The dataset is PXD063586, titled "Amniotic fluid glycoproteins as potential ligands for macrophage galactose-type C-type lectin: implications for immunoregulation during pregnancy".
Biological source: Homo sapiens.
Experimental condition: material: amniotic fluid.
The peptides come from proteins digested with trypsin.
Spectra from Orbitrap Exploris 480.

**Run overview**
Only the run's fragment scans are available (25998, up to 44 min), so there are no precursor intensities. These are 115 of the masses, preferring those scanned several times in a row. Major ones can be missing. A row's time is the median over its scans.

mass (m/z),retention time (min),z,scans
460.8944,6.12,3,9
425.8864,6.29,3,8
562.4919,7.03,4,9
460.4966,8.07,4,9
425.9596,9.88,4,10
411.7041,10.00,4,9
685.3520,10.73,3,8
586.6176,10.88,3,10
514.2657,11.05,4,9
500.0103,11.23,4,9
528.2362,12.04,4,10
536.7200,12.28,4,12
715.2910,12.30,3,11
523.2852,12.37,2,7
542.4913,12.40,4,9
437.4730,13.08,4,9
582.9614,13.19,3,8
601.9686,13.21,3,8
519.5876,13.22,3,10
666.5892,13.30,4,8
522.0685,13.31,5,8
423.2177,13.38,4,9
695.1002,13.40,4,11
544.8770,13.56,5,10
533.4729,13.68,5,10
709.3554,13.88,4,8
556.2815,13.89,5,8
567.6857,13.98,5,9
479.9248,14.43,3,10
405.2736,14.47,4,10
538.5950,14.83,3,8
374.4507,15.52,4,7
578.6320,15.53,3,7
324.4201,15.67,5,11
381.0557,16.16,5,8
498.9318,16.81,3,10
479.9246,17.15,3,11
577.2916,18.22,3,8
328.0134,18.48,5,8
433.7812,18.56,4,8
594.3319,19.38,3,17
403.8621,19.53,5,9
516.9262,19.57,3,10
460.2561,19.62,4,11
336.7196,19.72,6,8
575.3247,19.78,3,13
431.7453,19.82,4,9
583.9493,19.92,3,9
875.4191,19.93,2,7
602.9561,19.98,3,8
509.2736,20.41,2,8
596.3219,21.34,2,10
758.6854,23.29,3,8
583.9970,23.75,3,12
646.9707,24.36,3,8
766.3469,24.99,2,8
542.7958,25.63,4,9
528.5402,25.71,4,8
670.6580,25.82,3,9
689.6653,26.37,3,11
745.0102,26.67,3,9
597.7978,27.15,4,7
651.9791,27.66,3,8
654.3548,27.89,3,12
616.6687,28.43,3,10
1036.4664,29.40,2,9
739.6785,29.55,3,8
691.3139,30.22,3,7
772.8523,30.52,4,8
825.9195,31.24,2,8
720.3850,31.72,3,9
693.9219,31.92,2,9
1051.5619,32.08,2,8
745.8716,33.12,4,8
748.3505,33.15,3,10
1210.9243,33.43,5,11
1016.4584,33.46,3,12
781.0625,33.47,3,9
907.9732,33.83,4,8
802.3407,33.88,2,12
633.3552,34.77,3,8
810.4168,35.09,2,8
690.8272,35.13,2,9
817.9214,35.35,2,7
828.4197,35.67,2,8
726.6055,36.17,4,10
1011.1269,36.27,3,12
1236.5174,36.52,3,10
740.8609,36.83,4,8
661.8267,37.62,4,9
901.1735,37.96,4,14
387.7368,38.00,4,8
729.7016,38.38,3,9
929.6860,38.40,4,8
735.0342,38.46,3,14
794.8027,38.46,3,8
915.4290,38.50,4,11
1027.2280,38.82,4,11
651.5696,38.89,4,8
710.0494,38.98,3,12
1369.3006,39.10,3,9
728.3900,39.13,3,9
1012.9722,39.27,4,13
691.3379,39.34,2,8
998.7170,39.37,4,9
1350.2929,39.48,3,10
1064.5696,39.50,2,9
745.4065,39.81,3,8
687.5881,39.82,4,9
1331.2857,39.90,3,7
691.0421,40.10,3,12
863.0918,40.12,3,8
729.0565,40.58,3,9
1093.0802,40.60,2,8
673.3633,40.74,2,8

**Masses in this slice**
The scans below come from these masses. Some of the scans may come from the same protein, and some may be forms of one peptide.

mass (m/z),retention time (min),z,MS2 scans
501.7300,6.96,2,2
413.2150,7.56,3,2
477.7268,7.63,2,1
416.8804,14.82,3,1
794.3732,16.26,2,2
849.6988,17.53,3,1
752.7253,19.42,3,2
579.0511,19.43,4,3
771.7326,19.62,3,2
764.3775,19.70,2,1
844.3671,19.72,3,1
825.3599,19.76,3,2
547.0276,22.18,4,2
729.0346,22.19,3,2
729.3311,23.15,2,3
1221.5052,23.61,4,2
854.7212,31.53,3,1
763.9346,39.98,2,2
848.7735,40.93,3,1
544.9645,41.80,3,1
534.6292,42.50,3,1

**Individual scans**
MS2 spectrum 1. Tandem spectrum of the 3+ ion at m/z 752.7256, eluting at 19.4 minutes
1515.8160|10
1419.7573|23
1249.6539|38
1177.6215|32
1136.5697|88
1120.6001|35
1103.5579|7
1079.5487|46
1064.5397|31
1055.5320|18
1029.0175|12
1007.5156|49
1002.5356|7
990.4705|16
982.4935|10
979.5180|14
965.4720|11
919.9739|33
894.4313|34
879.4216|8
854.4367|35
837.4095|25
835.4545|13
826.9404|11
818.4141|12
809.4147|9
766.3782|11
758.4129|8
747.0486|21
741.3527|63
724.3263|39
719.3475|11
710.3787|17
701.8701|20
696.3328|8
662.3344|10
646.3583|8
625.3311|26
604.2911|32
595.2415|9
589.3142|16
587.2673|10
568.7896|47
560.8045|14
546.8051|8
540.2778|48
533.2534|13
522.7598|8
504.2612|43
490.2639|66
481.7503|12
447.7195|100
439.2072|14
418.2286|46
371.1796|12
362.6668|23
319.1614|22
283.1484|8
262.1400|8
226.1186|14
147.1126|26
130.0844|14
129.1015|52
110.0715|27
Ions assigned:
* 110.0715 = immonium H
* 129.1015 = y1-H2O+
* 130.0844 = y1-NH3+
* 147.1126 = y1+
* 226.1186 = internal-PQ
* 262.1400 = y2+
* 319.1614 = y3+
* 362.6668 = b6++
* 371.1796 = y7++
* 418.2286 = y4+
* 439.2072 = b8-NH3++
* 447.7195 = b8++
* 504.2612 = b9++
* 533.2534 = y5+
* 540.2778 = y10++
* 560.8045 = b10++
* 568.7896 = y11++
* 587.2673 = b5+
* 589.3142 = b11++
* 604.2911 = y6+
* 625.3311 = y12++
* 696.3328 = a6+
* 701.8701 = b13++
* 710.3787 = y14++
* 724.3263 = b6+
* 741.3527 = y7+
* 747.0486 = parent-NH3+++
* 758.4129 = b14++
* 809.4147 = a7+
* 826.9404 = b15++
* 835.4545 = y16++
* 837.4095 = b7+
* 854.4367 = y8+
* 894.4313 = b8+
* 919.9739 = b17++
* 965.4720 = y9-NH3+
* 979.5180 = a9+
* 982.4935 = y9+
* 1007.5156 = b9+
* 1029.0175 = y19++
* 1055.5320 = b20++
* 1064.5397 = y20++
* 1079.5487 = y10+
* 1120.6001 = b10+
* 1136.5697 = y11+
* 1177.6215 = b11+
* 1249.6539 = y12+
* 1419.7573 = y14+
* 1515.8160 = b14+
Assignment: KAEEEHLGILGPQLHADVGDK
P(correct): 99%
Source protein: Ceruloplasmin (CP, P00450)

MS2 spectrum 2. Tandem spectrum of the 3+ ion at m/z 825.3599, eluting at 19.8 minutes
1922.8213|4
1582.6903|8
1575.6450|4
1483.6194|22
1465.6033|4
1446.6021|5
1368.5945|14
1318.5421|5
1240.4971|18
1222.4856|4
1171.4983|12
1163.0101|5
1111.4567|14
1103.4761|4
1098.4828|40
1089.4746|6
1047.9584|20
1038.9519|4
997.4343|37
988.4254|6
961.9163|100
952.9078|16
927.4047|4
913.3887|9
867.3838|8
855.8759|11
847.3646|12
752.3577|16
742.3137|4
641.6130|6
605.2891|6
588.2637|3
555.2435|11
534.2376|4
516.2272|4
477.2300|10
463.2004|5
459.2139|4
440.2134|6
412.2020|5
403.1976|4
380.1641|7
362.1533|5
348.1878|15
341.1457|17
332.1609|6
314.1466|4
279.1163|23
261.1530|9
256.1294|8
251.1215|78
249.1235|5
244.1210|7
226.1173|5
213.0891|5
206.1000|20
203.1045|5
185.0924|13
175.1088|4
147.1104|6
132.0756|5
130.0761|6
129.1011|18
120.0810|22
Ions assigned:
* 120.0810 = immonium F
* 129.1011 = y1-H2O+
* 147.1104 = y1+
* 175.1088 = internal-TT-CO
* 185.0924 = internal-PD-CO
* 203.1045 = internal-TT
* 213.0891 = internal-PD
* 249.1235 = internal-FT
* 251.1215 = a2+
* 261.1530 = y2+
* 279.1163 = b2+
* 341.1457 = internal-PDQ
* 348.1878 = y3+
* 362.1533 = b3-H2O+
* 380.1641 = b3+
* 440.2134 = internal-PDQV
* 463.2004 = b4-H2O+
* 477.2300 = y4+
* 534.2376 = b5-H2O+
* 555.2435 = internal-PDQVD
* 588.2637 = y5-NH3+
* 605.2891 = y5+
* 742.3137 = y12++
* 752.3577 = y6+
* 847.3646 = y14-NH3++
* 855.8759 = y14++
* 867.3838 = y7+
* 913.3887 = y15++
* 952.9078 = y16-H2O++
* 961.9163 = y16++
* 988.4254 = y17-H2O++
* 997.4343 = y17++
* 1038.9519 = y18-H2O++
* 1047.9584 = y18++
* 1098.4828 = y19++
* 1111.4567 = y9+
* 1163.0101 = y20-H2O++
* 1222.4856 = y10-H2O+
* 1240.4971 = y10+
* 1368.5945 = y11+
* 1465.6033 = y12-H2O+
* 1483.6194 = y12+
* 1582.6903 = y13+
* 1922.8213 = y16+
Assignment: MFTTAPDQVDKEDEDFQESNK
P(correct): 99%
Source protein: Ceruloplasmin (CP, P00450)

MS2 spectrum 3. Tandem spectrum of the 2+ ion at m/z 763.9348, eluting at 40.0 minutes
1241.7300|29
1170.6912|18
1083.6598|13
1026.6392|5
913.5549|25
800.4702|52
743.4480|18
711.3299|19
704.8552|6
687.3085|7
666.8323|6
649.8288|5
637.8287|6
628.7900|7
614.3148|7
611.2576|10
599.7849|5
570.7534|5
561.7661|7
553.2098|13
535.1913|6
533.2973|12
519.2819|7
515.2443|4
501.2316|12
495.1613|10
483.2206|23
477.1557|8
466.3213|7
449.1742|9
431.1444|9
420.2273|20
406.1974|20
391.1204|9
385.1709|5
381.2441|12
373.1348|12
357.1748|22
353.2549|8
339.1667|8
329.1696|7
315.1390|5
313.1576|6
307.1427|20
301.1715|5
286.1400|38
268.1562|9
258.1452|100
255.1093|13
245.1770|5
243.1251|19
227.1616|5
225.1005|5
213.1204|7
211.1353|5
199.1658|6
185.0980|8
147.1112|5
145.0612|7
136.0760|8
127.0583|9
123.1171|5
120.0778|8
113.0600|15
Ions assigned:
* 145.0612 = a1+
* 147.1112 = y1+
* 258.1452 = a2+
* 286.1400 = b2+
* 307.1427 = y2+
* 339.1667 = b3-H2O+
* 357.1748 = b3+
* 420.2273 = y3+
* 483.2206 = b5-H2O+
* 501.2316 = b5+
* 614.3148 = b6+
* 743.4480 = y6+
* 800.4702 = y7+
* 913.5549 = y8+
* 1026.6392 = y9+
* 1083.6598 = y10+
* 1170.6912 = y11+
* 1241.7300 = y12+
Assignment: (cam)-DIASGLIGPLIIC(cam)K
P(correct): 45%
Alternatives: D(cam)IASGLIGPLIIC(cam)K (prob. 25%); anything else (prob. 30%)
The site of the modification is ambiguous.
Source protein: Ceruloplasmin (CP, P00450), if the peptide is right

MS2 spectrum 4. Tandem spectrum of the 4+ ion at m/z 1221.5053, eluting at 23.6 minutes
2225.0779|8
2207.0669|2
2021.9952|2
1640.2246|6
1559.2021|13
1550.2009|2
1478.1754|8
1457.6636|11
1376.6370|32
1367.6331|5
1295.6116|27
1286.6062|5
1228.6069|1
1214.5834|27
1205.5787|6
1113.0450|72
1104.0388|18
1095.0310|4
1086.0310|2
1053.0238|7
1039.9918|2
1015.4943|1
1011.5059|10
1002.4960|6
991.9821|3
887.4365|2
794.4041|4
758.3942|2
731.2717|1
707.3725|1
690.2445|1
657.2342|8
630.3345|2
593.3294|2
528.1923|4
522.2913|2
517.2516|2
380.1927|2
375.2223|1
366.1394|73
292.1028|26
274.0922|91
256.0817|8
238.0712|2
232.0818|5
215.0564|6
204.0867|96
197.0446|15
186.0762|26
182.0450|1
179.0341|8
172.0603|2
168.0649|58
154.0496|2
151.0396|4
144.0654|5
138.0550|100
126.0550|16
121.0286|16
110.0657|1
Ions assigned:
* 138.0550 = HexNAc fragment
* 144.0654 = HexNAc fragment
* 168.0649 = HexNAc-2H2O
* 186.0762 = HexNAc-H2O
* 204.0867 = HexNAc
* 274.0922 = NeuAc-H2O
* 292.1028 = NeuAc
* 366.1394 = HexHexNAc
* 375.2223 = y3+
* 380.1927 = b3+
* 517.2516 = b4+
* 522.2913 = y4+
* 528.1923 = Hex2HexNAc
* 593.3294 = y5+
* 630.3345 = b5+
* 657.2342 = HexHexNAcNeuAc
* 707.3725 = y6+
* 758.3942 = b6+
* 794.4041 = y7+
* 887.4365 = b7+
* 1011.5059 = Y0++
* 1015.4943 = b8+
* 1113.0450 = Y1++
* 1214.5834 = Y2++
* 1228.6069 = b10+
* 1295.6116 = Y3++
* 1376.6370 = Y4++
* 1457.6636 = Y5++
* 2021.9952 = Y0+
* 2225.0779 = Y1+
Assignment: ELHHLQEQN(HexNAc5Hex6NeuAc3)VSNAFLDK
P(correct): 90%
Source protein: Ceruloplasmin (CP, P00450)

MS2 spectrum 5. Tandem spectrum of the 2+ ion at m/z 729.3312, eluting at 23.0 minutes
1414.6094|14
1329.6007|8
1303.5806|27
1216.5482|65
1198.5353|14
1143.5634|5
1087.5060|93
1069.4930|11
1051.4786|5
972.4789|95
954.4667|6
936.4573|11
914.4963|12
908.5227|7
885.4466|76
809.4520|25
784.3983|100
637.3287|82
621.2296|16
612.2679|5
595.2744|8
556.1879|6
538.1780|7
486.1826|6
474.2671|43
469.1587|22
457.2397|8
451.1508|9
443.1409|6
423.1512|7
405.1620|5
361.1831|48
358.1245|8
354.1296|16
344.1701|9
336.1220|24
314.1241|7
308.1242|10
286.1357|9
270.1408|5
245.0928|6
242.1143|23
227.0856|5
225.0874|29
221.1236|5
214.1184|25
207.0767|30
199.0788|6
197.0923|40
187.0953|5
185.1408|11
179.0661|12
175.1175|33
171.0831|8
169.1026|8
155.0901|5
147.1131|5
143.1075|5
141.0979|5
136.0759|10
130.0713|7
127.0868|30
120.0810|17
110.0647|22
Ions assigned:
* 120.0810 = immonium F
* 127.0868 = a1+
* 136.0759 = immonium Y
* 175.1175 = y1+
* 214.1184 = a2+
* 225.0874 = b2-NH3+
* 242.1143 = b2+
* 354.1296 = b3-NH3+
* 361.1831 = y3+
* 457.2397 = y4-NH3+
* 469.1587 = b4-NH3+
* 474.2671 = y4+
* 486.1826 = b4+
* 556.1879 = b5-NH3+
* 637.3287 = y5+
* 784.3983 = y6+
* 885.4466 = y7+
* 954.4667 = y8-H2O+
* 972.4789 = y8+
* 1069.4930 = y9-H2O+
* 1087.5060 = y9+
* 1198.5353 = y10-H2O+
* 1216.5482 = y10+
* 1303.5806 = y11+
Assignment: (+26)-QSEDSTFYLGER
P(correct): 70%
Alternatives: anything else (prob. 30%)
Source protein: Ceruloplasmin (CP, P00450), if the peptide is right

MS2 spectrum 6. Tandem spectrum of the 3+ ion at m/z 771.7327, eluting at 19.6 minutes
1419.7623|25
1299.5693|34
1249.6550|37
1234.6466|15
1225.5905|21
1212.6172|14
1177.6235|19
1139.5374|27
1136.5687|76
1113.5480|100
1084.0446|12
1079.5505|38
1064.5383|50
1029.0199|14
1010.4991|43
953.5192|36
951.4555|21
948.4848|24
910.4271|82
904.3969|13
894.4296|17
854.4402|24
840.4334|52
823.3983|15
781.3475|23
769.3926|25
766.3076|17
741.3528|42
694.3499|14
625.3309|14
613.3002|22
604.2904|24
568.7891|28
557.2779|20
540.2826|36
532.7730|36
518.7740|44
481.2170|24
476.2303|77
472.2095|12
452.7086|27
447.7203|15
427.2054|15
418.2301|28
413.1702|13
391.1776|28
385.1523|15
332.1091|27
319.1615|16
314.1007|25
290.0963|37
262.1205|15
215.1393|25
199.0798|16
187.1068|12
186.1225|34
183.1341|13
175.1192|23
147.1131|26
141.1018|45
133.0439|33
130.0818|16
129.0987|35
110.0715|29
Against scan 1, this peptide measures about 57.02 Da heavier. The peaks in common include that scan's y10+, y10++, y11+, y11++, y12+, y12++, y14+ and y19++. Shifted by that mass, divided by the ion's charge: that scan's b6+ to 781.3475, b6++ to 391.1776, b7+ to 894.4296, b8+ to 951.4555, b8++ to 476.2303.
Ions assigned:
* 110.0715 = immonium H
* 147.1131 = y1+
* 319.1615 = y3+
* 391.1776 = b6++
* 418.2301 = y4+
* 447.7203 = b7++
* 476.2303 = b8++
* 532.7730 = b9++
* 540.2826 = y10++
* 568.7891 = y11++
* 604.2904 = y6+
* 625.3309 = y12++
* 741.3528 = y7+
* 781.3475 = b6+
* 854.4402 = y8+
* 894.4296 = b7+
* 948.4848 = b17++
* 951.4555 = b8+
* 1029.0199 = y19++
* 1064.5383 = b9+
* 1079.5505 = y10+
* 1084.0446 = b20++
* 1136.5687 = y11+
* 1177.6235 = b10+
* 1234.6466 = b11+
* 1249.6550 = y12+
* 1419.7623 = y14+
Assignment: K(cam)AEEEHLGILGPQLHADVGDK
P(correct): 65%
Alternatives: (cam)-KAEEEHLGILGPQLHADVGDK (prob. 10%); KAEEEH(cam)LGILGPQLHADVGDK (prob. 5%); anything else (prob. 20%)
The site of the modification is ambiguous.
Source protein: Ceruloplasmin (CP, P00450), if the peptide is right

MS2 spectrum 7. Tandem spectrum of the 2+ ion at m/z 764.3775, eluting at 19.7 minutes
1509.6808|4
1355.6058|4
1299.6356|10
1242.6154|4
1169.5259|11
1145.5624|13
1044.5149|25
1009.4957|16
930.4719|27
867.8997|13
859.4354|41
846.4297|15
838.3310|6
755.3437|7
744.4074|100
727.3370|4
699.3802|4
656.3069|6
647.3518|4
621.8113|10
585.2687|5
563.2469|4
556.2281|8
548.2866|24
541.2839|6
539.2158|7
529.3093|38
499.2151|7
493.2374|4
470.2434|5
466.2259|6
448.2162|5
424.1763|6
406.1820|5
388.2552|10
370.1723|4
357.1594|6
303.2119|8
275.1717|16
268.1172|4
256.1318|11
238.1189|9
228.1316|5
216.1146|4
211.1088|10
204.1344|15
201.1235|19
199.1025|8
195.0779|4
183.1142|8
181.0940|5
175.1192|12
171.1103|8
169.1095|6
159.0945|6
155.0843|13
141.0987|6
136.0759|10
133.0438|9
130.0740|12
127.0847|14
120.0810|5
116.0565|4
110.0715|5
Ions assigned: none made
Assignment: no confident match

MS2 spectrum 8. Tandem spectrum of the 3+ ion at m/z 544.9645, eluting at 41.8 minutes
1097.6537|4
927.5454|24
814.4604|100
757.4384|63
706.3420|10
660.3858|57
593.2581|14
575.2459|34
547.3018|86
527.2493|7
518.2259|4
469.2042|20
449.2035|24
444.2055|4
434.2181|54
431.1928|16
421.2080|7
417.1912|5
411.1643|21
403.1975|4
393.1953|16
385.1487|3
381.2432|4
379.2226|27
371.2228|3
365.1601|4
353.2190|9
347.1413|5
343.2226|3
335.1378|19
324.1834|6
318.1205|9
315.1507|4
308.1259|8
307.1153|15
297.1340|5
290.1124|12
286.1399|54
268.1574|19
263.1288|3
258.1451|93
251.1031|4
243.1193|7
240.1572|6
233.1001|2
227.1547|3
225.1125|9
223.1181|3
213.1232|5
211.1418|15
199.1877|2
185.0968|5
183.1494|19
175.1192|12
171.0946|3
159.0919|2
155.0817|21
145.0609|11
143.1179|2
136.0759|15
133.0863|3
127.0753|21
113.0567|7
Ions assigned:
* 136.0759 = immonium Y
* 145.0609 = a1+
* 155.0817 = internal-GP
* 175.1192 = y1+
* 251.1031 = internal-YS
* 258.1451 = a2+
* 286.1399 = b2+
* 290.1124 = internal-YSG-H2O
* 308.1259 = internal-YSG
* 318.1205 = y2-NH3+
* 379.2226 = y6++
* 417.1912 = y3-NH3+
* 421.2080 = a3+
* 431.1928 = b3-H2O+
* 434.2181 = y3+
* 449.2035 = b3+
* 518.2259 = b4-H2O+
* 547.3018 = y4+
* 575.2459 = b5-H2O+
* 593.2581 = b5+
* 660.3858 = y5+
* 706.3420 = b6+
* 757.4384 = y6+
* 814.4604 = y7+
* 927.5454 = y8+
* 1097.6537 = y10+
Assignment: (cam)-DLYSGLIGPLIVC(cam)R
P(correct): 60%
Alternatives: D(cam)LYSGLIGPLIVC(cam)R (prob. 10%); anything else (prob. 30%)
The site of the modification is ambiguous.
Source protein: Ceruloplasmin (CP, P00450), if the peptide is right

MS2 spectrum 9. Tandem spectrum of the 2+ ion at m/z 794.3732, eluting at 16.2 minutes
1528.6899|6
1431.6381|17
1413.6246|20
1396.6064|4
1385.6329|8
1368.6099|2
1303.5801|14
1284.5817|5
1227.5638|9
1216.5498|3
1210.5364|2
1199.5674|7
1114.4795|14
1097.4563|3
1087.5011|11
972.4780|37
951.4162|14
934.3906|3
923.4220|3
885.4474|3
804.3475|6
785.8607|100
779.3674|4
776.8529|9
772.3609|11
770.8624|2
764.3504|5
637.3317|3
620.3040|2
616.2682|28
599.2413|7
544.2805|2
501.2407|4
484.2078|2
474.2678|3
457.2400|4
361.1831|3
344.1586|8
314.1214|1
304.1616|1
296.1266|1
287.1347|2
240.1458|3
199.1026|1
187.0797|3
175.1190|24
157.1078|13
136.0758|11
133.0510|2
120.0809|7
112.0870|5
Ions assigned:
* 112.0870 = immonium R-NH3
* 120.0809 = immonium F
* 136.0758 = immonium Y
* 157.1078 = y1-H2O+
* 175.1190 = y1+
* 287.1347 = y2-NH3+
* 304.1616 = y2+
* 344.1586 = y3-NH3+
* 361.1831 = y3+
* 457.2400 = y4-NH3+
* 474.2678 = y4+
* 501.2407 = b4+
* 599.2413 = b5-NH3+
* 616.2682 = b5+
* 620.3040 = y5-NH3+
* 637.3317 = y5+
* 785.8607 = parent-NH3++
* 804.3475 = b7+
* 885.4474 = y7+
* 923.4220 = a8+
* 934.3906 = b8-NH3+
* 951.4162 = b8+
* 972.4780 = y8+
* 1087.5011 = y9+
* 1097.4563 = b9-NH3+
* 1114.4795 = b9+
* 1199.5674 = a10+
* 1210.5364 = b10-NH3+
* 1216.5498 = y10+
* 1227.5638 = b10+
* 1284.5817 = b11+
* 1303.5801 = y11+
* 1385.6329 = a12+
* 1396.6064 = b12-NH3+
* 1413.6246 = b12+
* 1431.6381 = y12+
Assignment: RQSEDSTFYLGER
P(correct): 99%
Source protein: Ceruloplasmin (CP, P00450)

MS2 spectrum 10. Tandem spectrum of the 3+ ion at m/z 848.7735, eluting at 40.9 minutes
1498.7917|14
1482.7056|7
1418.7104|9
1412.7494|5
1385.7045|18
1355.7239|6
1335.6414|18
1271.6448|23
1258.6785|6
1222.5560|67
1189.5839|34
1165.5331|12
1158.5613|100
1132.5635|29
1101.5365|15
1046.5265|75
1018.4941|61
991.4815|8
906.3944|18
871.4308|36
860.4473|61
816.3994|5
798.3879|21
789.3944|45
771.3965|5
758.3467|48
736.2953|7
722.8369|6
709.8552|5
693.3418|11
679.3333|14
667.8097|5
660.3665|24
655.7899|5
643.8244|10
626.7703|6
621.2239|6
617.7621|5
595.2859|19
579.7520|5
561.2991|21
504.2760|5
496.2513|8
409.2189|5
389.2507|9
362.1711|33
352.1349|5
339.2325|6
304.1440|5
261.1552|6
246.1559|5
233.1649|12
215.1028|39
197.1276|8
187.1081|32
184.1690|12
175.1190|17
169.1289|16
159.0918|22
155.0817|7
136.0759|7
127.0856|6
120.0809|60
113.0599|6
Ions assigned:
* 127.0856 = a2+
* 155.0817 = b2+
* 159.0918 = immonium W
* 175.1190 = y1+
* 389.2507 = y3+
* 504.2760 = y4+
* 561.2991 = y5+
* 643.8244 = b12++
* 660.3665 = y6+
* 736.2953 = b6+
* 771.3965 = y7-H2O+
* 860.4473 = y8+
* 906.3944 = b8+
* 1046.5265 = y9+
* 1132.5635 = b10+
* 1189.5839 = b11+
* 1258.6785 = y11+
* 1355.7239 = y12+
* 1385.7045 = b13+
* 1412.7494 = y13+
* 1498.7917 = b14+
Assignment: GPEEEH(cam)LGILGPVIWAEVGDTIR
P(correct): 40%
Alternatives: GPE(cam)EEHLGILGPVIWAEVGDTIR (prob. 10%); GPEEE(cam)HLGILGPVIWAEVGDTIR (prob. 10%); GPEE(cam)EHLGILGPVIWAEVGDTIR (prob. 10%); anything else (prob. 30%)
The site of the modification is ambiguous.
Source protein: Ceruloplasmin (CP, P00450), if the peptide is right

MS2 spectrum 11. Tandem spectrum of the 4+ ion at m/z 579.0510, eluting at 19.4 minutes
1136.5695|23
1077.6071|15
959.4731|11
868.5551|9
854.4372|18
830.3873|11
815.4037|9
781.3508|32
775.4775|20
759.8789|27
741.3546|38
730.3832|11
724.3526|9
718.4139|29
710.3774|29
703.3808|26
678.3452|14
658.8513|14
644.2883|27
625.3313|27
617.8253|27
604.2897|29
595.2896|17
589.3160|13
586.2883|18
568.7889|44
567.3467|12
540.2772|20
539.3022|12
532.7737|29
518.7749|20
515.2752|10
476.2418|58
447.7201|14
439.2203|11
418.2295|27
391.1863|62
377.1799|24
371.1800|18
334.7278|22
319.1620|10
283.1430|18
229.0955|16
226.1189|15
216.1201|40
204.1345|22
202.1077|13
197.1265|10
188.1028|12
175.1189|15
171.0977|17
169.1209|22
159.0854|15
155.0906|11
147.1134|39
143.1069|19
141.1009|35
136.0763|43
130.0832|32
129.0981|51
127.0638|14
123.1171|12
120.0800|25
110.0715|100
Ions assigned:
* 110.0715 = immonium H
* 147.1134 = y1+
* 319.1620 = y3+
* 371.1800 = y7++
* 418.2295 = y4+
* 447.7201 = b7++
* 532.7737 = b9++
* 540.2772 = y10++
* 568.7889 = y11++
* 586.2883 = y6-H2O+
* 589.3160 = b10++
* 604.2897 = y6+
* 617.8253 = b11++
* 625.3313 = y12++
* 644.2883 = b5+
* 710.3774 = y14++
* 730.3832 = b13++
* 741.3546 = y7+
* 781.3508 = b6+
* 854.4372 = y8+
* 1136.5695 = y11+
Assignment: KAEEE(cam)HLGILGPQLHADVGDK
P(correct): 15%
Alternatives: KAEE(cam)EHLGILGPQLHADVGDK (prob. 15%); KAE(cam)EEHLGILGPQLHADVGDK (prob. 15%); K(cam)AEEEHLGILGPQLHADVGDK (prob. 15%); anything else (prob. 40%)
The site of the modification is ambiguous.
Source protein: Ceruloplasmin (CP, P00450), if the peptide is right

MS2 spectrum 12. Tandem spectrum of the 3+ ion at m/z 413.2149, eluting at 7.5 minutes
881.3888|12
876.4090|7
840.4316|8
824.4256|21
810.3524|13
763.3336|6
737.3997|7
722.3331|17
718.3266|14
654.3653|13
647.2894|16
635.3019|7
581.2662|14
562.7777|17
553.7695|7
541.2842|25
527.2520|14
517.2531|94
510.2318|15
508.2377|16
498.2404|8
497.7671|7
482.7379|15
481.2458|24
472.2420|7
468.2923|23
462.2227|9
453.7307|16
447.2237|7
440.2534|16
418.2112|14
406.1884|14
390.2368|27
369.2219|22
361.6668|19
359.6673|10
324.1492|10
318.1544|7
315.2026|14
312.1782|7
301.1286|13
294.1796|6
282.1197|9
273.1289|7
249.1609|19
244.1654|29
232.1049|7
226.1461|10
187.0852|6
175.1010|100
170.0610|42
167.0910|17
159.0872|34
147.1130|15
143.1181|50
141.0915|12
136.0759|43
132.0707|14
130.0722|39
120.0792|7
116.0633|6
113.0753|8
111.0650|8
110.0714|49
Ions assigned:
* 110.0714 = immonium H
* 136.0759 = immonium Y
* 147.1130 = y1+
* 244.1654 = y2+
* 249.1609 = a2+
* 315.2026 = y3+
* 462.2227 = b7++
* 472.2420 = y8-H2O++
* 481.2458 = y8++
* 510.2318 = internal-SH(cam)ID
* 553.7695 = y9-H2O++
* 562.7777 = y9++
* 737.3997 = y6+
* 824.4256 = y7+
Assignment: IYHSH(cam)IDAPK
P(correct): 60%
Alternatives: IYHSHID(cam)APK (prob. 10%); anything else (prob. 30%)
The site of the modification is ambiguous.
Source protein: Ceruloplasmin (CP, P00450), if the peptide is right

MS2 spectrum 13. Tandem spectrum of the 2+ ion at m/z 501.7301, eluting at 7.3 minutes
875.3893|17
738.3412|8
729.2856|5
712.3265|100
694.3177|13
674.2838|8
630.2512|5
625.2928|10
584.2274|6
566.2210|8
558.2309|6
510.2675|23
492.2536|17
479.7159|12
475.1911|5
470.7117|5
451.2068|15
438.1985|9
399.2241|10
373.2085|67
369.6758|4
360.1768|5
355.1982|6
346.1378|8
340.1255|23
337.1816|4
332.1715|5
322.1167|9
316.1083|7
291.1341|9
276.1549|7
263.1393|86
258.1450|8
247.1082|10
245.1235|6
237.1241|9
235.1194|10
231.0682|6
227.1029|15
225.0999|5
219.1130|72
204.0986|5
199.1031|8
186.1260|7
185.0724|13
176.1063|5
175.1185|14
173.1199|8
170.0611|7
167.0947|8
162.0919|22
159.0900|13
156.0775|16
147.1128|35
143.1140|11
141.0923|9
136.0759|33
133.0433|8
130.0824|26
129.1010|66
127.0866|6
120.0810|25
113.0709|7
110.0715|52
Ions assigned:
* 110.0715 = immonium H
* 129.1010 = y1-H2O+
* 136.0759 = immonium Y
* 147.1128 = y1+
* 227.1029 = internal-PE
* 235.1194 = internal-HP
* 258.1450 = y2-H2O+
* 263.1393 = a2+
* 276.1549 = y2+
* 291.1341 = b2+
* 322.1167 = internal-SDH-H2O
* 340.1255 = internal-SDH
* 355.1982 = y3-H2O+
* 373.2085 = y3+
* 438.1985 = y7++
* 492.2536 = y4-H2O+
* 510.2675 = y4+
* 625.2928 = y5+
* 630.2512 = b5+
* 694.3177 = y6-H2O+
* 712.3265 = y6+
* 875.3893 = y7+
Assignment: (+26)-TYSDHPEK
P(correct): 90%
Source protein: Ceruloplasmin (CP, P00450)

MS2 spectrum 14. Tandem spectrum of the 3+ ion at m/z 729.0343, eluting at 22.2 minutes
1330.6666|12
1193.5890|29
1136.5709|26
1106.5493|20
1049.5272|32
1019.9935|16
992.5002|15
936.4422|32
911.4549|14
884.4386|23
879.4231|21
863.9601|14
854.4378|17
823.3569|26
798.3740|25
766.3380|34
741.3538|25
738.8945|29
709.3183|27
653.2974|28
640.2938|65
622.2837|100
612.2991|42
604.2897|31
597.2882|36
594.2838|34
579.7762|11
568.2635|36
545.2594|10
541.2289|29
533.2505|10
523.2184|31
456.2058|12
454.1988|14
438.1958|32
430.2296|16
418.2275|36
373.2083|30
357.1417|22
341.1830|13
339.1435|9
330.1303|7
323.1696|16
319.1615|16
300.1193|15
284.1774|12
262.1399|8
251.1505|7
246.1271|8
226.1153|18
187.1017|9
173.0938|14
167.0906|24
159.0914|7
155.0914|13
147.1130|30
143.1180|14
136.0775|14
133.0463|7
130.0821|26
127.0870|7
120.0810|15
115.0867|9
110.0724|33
Compared with scan 1, the neutral mass is about 71.07 Da lighter. The peaks in common include scan 1's y1+, y2+, y3+, y4+, y5+ and y6+. Moved by the same mass, divided by the ion's charge: that scan's b7+ to 766.3380, b10+ to 1049.5272, b17++ to 884.4386 (b16++ here), b20++ to 1019.9935 (b19++ here).
Ions assigned:
* 110.0724 = immonium H
* 147.1130 = y1+
* 173.0938 = a2+
* 262.1399 = y2+
* 319.1615 = y3+
* 330.1303 = b3+
* 418.2275 = y4+
* 533.2505 = y5+
* 604.2897 = y6+
* 709.3183 = b6+
* 738.8945 = y14++
* 766.3380 = b7+
* 798.3740 = y7+
* 863.9601 = y16++
* 879.4231 = b8+
* 884.4386 = b16++
* 911.4549 = y8+
* 992.5002 = b9+
* 1019.9935 = b19++
* 1049.5272 = b10+
* 1136.5709 = y10+
* 1193.5890 = y11+
Assignment: AEEEHLGILGPQLH(cam)ADVGDK
P(correct): 70%
Alternatives: anything else (prob. 30%)
Source protein: Ceruloplasmin (CP, P00450), if the peptide is right

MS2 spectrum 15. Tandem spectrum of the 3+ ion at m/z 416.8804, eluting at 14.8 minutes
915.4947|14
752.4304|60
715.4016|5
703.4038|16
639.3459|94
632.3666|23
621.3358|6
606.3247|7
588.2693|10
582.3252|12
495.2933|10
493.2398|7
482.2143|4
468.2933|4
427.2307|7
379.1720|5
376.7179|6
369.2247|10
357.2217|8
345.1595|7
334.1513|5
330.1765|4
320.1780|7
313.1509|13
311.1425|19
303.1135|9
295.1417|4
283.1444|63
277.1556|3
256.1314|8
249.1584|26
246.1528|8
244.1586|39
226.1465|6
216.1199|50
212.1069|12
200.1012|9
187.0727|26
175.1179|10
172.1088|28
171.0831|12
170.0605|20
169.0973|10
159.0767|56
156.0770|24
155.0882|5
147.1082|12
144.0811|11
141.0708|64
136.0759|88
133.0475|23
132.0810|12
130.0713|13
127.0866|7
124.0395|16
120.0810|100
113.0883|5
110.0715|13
Ions assigned:
* 120.0810 = immonium F
* 136.0759 = immonium Y
* 159.0767 = a2+
* 187.0727 = b2+
* 249.1584 = internal-YI-CO
* 277.1556 = internal-YI
* 320.1780 = y5++
* 376.7179 = y6++
* 495.2933 = y3+
* 582.3252 = y4+
* 621.3358 = y5-H2O+
* 639.3459 = y5+
* 752.4304 = y6+
* 915.4947 = y7+
Assignment: GEFYIGSKYK(cam)
P(correct): 45%
Alternatives: GEFYIGSK(cam)YK (prob. 30%); anything else (prob. 25%)
The site of the modification is ambiguous.
Source protein: Ceruloplasmin (CP, P00450), if the peptide is right

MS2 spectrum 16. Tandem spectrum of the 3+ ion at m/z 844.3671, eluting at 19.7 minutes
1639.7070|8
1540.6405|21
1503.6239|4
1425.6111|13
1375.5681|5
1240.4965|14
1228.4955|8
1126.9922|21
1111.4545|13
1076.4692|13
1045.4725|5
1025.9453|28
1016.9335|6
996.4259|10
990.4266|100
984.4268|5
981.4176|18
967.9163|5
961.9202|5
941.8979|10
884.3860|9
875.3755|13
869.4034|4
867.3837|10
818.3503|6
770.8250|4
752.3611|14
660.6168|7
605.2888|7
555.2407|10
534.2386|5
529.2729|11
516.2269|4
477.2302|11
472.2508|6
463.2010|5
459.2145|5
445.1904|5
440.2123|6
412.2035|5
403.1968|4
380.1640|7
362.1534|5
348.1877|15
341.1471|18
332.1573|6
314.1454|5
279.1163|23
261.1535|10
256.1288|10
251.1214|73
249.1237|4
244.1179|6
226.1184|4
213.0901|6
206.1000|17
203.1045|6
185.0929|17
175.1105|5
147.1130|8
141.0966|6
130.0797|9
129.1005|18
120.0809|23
Compared with scan 2, this peptide measures about 57.02 Da heavier. Recurring here: that scan's y2+, y3+, y4+, y5+, y6+, y7+, y9+ and y10+. Shifted by that mass, divided by the ion's charge: scan 2's y11+ to 1425.6111, y12+ to 1540.6405, y12++ to 770.8250, y13+ to 1639.7070, y14++ to 884.3860.
Ions assigned:
* 120.0809 = immonium F
* 129.1005 = y1-H2O+
* 147.1130 = y1+
* 185.0929 = internal-TT-H2O
* 203.1045 = internal-TT
* 249.1237 = internal-FT
* 251.1214 = a2+
* 261.1535 = y2+
* 279.1163 = b2+
* 341.1471 = internal-PDQ
* 348.1877 = y3+
* 362.1534 = b3-H2O+
* 380.1640 = b3+
* 440.2123 = internal-PDQV
* 463.2010 = b4-H2O+
* 477.2302 = y4+
* 534.2386 = b5-H2O+
* 555.2407 = internal-PDQVD
* 605.2888 = y5+
* 752.3611 = y6+
* 770.8250 = y12++
* 867.3837 = y7+
* 884.3860 = y14++
* 941.8979 = y15++
* 981.4176 = y16-H2O++
* 990.4266 = y16++
* 996.4259 = y8+
* 1016.9335 = y17-H2O++
* 1025.9453 = y17++
* 1076.4692 = y18++
* 1111.4545 = y9+
* 1126.9922 = y19++
* 1240.4965 = y10+
* 1425.6111 = y11+
* 1540.6405 = y12+
* 1639.7070 = y13+
Assignment: MFTTAPDQVDK(cam)EDEDFQESNK
P(correct): 85%
Alternatives: anything else (prob. 15%)
Source protein: Ceruloplasmin (CP, P00450)

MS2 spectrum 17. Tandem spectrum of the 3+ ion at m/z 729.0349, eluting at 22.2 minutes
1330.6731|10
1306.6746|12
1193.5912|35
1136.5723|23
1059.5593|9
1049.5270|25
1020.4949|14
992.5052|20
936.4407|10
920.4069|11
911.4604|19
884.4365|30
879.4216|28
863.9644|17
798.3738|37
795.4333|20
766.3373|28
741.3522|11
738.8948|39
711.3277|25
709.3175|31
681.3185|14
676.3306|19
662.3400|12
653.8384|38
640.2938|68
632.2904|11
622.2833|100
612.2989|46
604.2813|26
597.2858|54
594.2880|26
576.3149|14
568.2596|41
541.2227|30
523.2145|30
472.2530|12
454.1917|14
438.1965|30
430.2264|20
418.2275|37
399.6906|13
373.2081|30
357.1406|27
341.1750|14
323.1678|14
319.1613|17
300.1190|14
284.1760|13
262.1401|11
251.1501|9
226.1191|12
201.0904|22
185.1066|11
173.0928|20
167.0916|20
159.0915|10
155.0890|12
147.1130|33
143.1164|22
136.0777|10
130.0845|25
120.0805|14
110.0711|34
Compared with scan 1, this peptide measures about 71.07 Da lighter. The peaks in common include scan 1's y1+, y2+, y3+ and y4+. Shifted by that mass, divided by the ion's charge: scan 1's b7+ to 766.3373, b10+ to 1049.5270, b17++ to 884.4365 (b16++ here).
Ions assigned:
* 110.0711 = immonium H
* 130.0845 = y1-NH3+
* 147.1130 = y1+
* 173.0928 = a2+
* 226.1191 = internal-PQ
* 251.1501 = internal-HL
* 262.1401 = y2+
* 319.1613 = y3+
* 399.6906 = y7++
* 418.2275 = y4+
* 653.8384 = y12++
* 662.3400 = y18+++
* 681.3185 = a6+
* 709.3175 = b6+
* 738.8948 = y14++
* 766.3373 = b7+
* 795.4333 = y15++
* 798.3738 = y7+
* 863.9644 = y16++
* 879.4216 = b8+
* 884.4365 = b16++
* 911.4604 = y8+
* 992.5052 = b9+
* 1049.5270 = b10+
* 1136.5723 = y10+
* 1193.5912 = y11+
* 1306.6746 = y12+
Assignment: AEEEHLGILGPQLH(cam)ADVGDK
P(correct): 60%
Alternatives: AEEEHLGILGPQLHAD(cam)VGDK (prob. 10%); anything else (prob. 30%)
The site of the modification is ambiguous.
Source protein: Ceruloplasmin (CP, P00450), if the peptide is right

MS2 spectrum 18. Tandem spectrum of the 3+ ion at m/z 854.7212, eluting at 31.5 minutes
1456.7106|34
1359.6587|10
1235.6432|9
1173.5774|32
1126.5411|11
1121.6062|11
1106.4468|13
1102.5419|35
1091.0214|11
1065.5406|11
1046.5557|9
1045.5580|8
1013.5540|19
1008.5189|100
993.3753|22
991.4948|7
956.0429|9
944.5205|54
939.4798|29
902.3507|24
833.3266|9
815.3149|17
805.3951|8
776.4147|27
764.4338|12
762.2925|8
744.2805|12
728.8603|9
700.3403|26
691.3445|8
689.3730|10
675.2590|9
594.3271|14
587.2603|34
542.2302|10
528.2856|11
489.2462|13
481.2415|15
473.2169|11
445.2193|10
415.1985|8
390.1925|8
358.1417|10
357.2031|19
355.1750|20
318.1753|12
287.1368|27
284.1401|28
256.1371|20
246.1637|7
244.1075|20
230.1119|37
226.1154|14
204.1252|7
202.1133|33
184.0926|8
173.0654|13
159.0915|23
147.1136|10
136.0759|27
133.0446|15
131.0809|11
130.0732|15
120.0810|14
Ions assigned:
* 133.0446 = immonium C(cam)
* 136.0759 = immonium Y
* 147.1136 = y1+
* 159.0915 = immonium W
* 230.1119 = internal-AGT
* 287.1368 = internal-GAGT
* 355.1750 = internal-PWA
* 675.2590 = b7+
* 728.8603 = y12++
* 744.2805 = b8-H2O+
* 762.2925 = b8+
* 776.4147 = y7+
* 815.3149 = b9-H2O+
* 833.3266 = b9+
* 939.4798 = y8+
* 1102.5419 = y9+
* 1106.4468 = b11+
* 1173.5774 = y10+
* 1359.6587 = y11+
* 1456.7106 = y12+
Assignment: SGAGTE(cam)DSAC(cam)IPWAYYSTVDQVK
P(correct): 25%
Alternatives: (cam)-SGAGTEDSAC(cam)IPWAYYSTVDQVK (prob. 25%); SGAGTED(cam)SAC(cam)IPWAYYSTVDQVK (prob. 10%); anything else (prob. 40%)
The site of the modification is ambiguous.
Source protein: Ceruloplasmin (CP, P00450), if the peptide is right

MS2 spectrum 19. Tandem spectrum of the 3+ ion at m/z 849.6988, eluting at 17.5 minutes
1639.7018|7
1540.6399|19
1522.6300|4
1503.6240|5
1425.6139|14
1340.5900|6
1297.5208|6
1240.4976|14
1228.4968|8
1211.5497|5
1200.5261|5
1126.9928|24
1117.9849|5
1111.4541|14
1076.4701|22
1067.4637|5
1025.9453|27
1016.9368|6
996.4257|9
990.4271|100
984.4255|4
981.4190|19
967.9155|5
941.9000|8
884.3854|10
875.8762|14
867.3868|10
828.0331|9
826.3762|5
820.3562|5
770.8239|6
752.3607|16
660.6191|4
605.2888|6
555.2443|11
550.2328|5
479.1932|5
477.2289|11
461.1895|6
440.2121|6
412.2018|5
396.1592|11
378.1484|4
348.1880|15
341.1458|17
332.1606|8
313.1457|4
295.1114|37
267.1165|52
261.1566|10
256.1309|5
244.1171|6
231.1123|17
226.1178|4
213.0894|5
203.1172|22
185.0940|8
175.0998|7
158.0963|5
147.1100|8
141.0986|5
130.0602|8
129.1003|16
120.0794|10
Relative to scan 16, the neutral mass is about 16.00 Da heavier. Recurring here: scan 16's y12++, y13+, y14++, y15++, y16++, y17++, y18++ and y19++. Shifted by that mass: scan 16's b2+ to 295.1114, b3+ to 396.1592.
Ions assigned:
* 120.0794 = immonium F
* 231.1123 = b2-CH4SO+
* 261.1566 = y2+
* 267.1165 = a2+
* 295.1114 = b2+
* 332.1606 = b3-CH4SO+
* 341.1458 = internal-PDQ
* 348.1880 = y3+
* 378.1484 = b3-H2O+
* 396.1592 = b3+
* 440.2121 = internal-PDQV
* 477.2289 = y4+
* 479.1932 = b4-H2O+
* 550.2328 = b5-H2O+
* 555.2443 = internal-PDQVD
* 605.2888 = y5+
* 752.3607 = y6+
* 770.8239 = y12++
* 820.3562 = y13++
* 867.3868 = y7+
* 875.8762 = y14-NH3++
* 884.3854 = y14++
* 941.9000 = y15++
* 981.4190 = y16-H2O++
* 990.4271 = y16++
* 996.4257 = y8+
* 1016.9368 = y17-H2O++
* 1025.9453 = y17++
* 1067.4637 = y18-H2O++
* 1076.4701 = y18++
* 1111.4541 = y9+
* 1117.9849 = y19-H2O++
* 1126.9928 = y19++
* 1200.5261 = y20++
* 1240.4976 = y10+
* 1425.6139 = y11+
* 1522.6300 = y12-H2O+
* 1540.6399 = y12+
* 1639.7018 = y13+
Assignment: M(ox)FTTAPDQVDK(cam)EDEDFQESNK
P(correct): 65%
Alternatives: M(ox)FTTAPDQVDKE(cam)DEDFQESNK (prob. 10%); anything else (prob. 25%)
The site of the modification is ambiguous.
Source protein: Ceruloplasmin (CP, P00450), if the peptide is right

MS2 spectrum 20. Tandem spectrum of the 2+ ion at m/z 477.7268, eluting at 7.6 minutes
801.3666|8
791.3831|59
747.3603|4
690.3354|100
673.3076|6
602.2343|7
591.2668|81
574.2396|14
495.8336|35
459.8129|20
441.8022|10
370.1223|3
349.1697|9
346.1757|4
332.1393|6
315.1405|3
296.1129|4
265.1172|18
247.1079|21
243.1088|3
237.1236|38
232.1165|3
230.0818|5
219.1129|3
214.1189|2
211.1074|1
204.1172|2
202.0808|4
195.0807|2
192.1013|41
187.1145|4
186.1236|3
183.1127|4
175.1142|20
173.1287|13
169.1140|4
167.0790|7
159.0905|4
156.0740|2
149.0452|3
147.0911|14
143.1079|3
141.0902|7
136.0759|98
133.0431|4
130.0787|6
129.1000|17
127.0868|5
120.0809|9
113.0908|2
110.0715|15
Ions assigned:
* 133.0431 = immonium C(cam)
* 136.0759 = immonium Y
* 186.1236 = internal-VN-CO
* 214.1189 = internal-VN
* 237.1236 = a2+
* 243.1088 = internal-NQ
* 247.1079 = b2-H2O+
* 265.1172 = b2+
* 332.1393 = y2-NH3+
* 346.1757 = b3-H2O+
* 574.2396 = y4-NH3+
* 591.2668 = y4+
* 673.3076 = y5-NH3+
* 690.3354 = y5+
* 791.3831 = y6+
Assignment: YTVNQC(cam)R(me)
P(correct): 90%
Source protein: Ceruloplasmin (CP, P00450)

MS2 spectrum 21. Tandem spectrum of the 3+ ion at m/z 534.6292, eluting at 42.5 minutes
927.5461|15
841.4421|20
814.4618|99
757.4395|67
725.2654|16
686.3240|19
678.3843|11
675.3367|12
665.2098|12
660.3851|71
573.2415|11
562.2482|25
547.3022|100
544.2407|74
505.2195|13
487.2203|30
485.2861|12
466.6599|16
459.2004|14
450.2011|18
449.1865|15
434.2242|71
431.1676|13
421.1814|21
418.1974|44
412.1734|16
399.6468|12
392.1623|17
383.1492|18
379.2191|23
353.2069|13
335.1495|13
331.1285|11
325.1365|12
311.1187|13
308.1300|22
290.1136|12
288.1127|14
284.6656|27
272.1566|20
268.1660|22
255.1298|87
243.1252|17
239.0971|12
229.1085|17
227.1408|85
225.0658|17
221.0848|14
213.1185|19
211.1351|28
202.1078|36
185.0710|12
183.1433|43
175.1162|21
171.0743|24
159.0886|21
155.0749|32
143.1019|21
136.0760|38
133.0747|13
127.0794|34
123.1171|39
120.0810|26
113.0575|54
Ions assigned:
* 136.0760 = immonium Y
* 175.1162 = y1+
* 227.1408 = a2+
* 255.1298 = b2+
* 268.1660 = internal-IGP
* 335.1495 = y2+
* 379.2191 = y6++
* 418.1974 = b3+
* 434.2242 = y3+
* 487.2203 = b4-H2O+
* 544.2407 = b5-H2O+
* 547.3022 = y4+
* 562.2482 = b5+
* 660.3851 = y5+
* 675.3367 = b6+
* 757.4395 = y6+
* 814.4618 = y7+
* 927.5461 = y8+
Assignment: (+26)-DLYSGLIGPLIVC(cam)R
P(correct): 90%
Source protein: Ceruloplasmin (CP, P00450)

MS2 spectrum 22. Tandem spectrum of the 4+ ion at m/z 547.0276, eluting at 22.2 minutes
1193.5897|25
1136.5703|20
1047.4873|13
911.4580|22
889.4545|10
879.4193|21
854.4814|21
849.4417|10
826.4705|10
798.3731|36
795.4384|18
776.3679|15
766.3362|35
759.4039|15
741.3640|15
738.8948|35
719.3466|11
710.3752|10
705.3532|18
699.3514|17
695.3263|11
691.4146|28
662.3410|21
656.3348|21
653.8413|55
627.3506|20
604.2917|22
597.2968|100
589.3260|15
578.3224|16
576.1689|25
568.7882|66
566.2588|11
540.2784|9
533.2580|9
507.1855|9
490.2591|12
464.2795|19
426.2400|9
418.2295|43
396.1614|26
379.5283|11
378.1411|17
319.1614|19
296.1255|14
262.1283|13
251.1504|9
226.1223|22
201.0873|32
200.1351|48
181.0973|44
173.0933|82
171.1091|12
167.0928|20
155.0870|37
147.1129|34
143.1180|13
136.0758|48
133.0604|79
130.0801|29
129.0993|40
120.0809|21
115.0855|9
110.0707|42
Relative to scan 1, the neutral mass is about 71.07 Da lighter. Recurring here: that scan's y1+, y3+, y4+, y5+ and y6+. Moved by the same mass: scan 1's b7+ to 766.3362.
Ions assigned:
* 110.0707 = immonium H
* 147.1129 = y1+
* 173.0933 = a2+
* 201.0873 = b2+
* 251.1504 = internal-HL
* 319.1614 = y3+
* 379.5283 = y10+++
* 418.2295 = y4+
* 533.2580 = y5+
* 568.7882 = y10++
* 597.2968 = y11++
* 604.2917 = y6+
* 653.8413 = y12++
* 662.3410 = y18+++
* 705.3532 = y19+++
* 719.3466 = internal-PQLH(cam)AD
* 738.8948 = y14++
* 766.3362 = b7+
* 795.4384 = y15++
* 798.3731 = y7+
* 879.4193 = b8+
* 911.4580 = y8+
* 1136.5703 = y10+
* 1193.5897 = y11+
Assignment: AEEEHLGILGPQLH(cam)ADVGDK
P(correct): 75%
Alternatives: anything else (prob. 25%)
Source protein: Ceruloplasmin (CP, P00450), if the peptide is right

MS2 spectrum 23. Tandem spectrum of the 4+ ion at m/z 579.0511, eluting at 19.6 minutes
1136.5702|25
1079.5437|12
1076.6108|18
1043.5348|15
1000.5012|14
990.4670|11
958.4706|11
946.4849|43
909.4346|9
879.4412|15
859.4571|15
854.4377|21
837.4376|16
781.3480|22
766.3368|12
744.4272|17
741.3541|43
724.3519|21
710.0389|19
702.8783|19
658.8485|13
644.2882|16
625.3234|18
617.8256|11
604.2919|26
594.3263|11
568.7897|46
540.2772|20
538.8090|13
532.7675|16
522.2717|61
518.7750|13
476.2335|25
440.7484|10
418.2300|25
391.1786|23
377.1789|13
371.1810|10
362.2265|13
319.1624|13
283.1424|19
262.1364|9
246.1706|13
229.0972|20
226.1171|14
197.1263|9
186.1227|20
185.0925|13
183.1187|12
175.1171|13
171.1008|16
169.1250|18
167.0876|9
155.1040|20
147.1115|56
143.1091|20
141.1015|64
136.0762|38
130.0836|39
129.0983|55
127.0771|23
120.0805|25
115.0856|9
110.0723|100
Ions assigned:
* 110.0723 = immonium H
* 120.0805 = b2-H2O++
* 147.1115 = y1+
* 185.0925 = b3-NH3++
* 186.1227 = b1+
* 226.1171 = internal-PQ
* 262.1364 = y2+
* 283.1424 = internal-GPQ
* 319.1624 = y3+
* 371.1810 = y7++
* 391.1786 = b6++
* 418.2300 = y4+
* 476.2335 = b8++
* 532.7675 = b9++
* 540.2772 = y10++
* 568.7897 = y11++
* 594.3263 = b16+++
* 604.2919 = y6+
* 617.8256 = b11++
* 625.3234 = y12++
* 644.2882 = b5+
* 710.0389 = y20+++
* 741.3541 = y7+
* 781.3480 = b6+
* 854.4377 = y8+
* 1079.5437 = y10+
* 1136.5702 = y11+
Assignment: (cam)-KAEEEHLGILGPQLHADVGDK
P(correct): 40%
Alternatives: K(cam)AEEEHLGILGPQLHADVGDK (prob. 25%); anything else (prob. 35%)
The site of the modification is ambiguous.
Source protein: Ceruloplasmin (CP, P00450), if the peptide is right

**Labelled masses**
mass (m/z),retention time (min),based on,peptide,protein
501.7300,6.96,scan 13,(+26)-TYSDHPEK,CP
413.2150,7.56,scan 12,IYHSH(cam)IDAPK (uncertain),"CP, if the peptide is right"
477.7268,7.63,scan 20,YTVNQC(cam)R(me),CP
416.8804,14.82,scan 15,GEFYIGSKYK(cam) (only a guess),"CP, if the peptide is right"
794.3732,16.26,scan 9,RQSEDSTFYLGER,CP
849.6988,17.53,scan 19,M(ox)FTTAPDQVDK(cam)EDEDFQESNK (uncertain),"CP, if the peptide is right"
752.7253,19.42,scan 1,KAEEEHLGILGPQLHADVGDK,CP
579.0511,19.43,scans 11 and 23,(cam)-KAEEEHLGILGPQLHADVGDK (only a guess),"CP, if the peptide is right"
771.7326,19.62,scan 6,K(cam)AEEEHLGILGPQLHADVGDK (uncertain),"CP, if the peptide is right"
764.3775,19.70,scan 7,not assigned,-
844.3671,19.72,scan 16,MFTTAPDQVDK(cam)EDEDFQESNK,CP
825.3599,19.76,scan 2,MFTTAPDQVDKEDEDFQESNK,CP
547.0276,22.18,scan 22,AEEEHLGILGPQLH(cam)ADVGDK (uncertain),"CP, if the peptide is right"
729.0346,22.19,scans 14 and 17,AEEEHLGILGPQLH(cam)ADVGDK (uncertain),"CP, if the peptide is right"
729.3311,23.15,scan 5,(+26)-QSEDSTFYLGER (uncertain),"CP, if the peptide is right"
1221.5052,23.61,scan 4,ELHHLQEQN(HexNAc5Hex6NeuAc3)VSNAFLDK,CP
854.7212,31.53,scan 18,SGAGTE(cam)DSAC(cam)IPWAYYSTVDQVK (only a guess),"CP, if the peptide is right"
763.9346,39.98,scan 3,(cam)-DIASGLIGPLIIC(cam)K (only a guess),"CP, if the peptide is right"
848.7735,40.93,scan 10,GPEEEH(cam)LGILGPVIWAEVGDTIR (only a guess),"CP, if the peptide is right"
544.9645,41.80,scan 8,(cam)-DLYSGLIGPLIVC(cam)R (uncertain),"CP, if the peptide is right"
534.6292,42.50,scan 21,(+26)-DLYSGLIGPLIVC(cam)R,CP

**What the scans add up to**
- Scans 1, 2, 4, 9, 13, 16, 20 and 21: 7 peptides of Ceruloplasmin (CP, P00450). These scans cover residues 599-619, 713-732, 754-770, 799-819, 888-901 and 937-944 of its 1065 residues. Scans 3, 5, 6, 8, 10, 11, 12, 14, 15, 17, 18, 19, 22 and 23 may belong here too.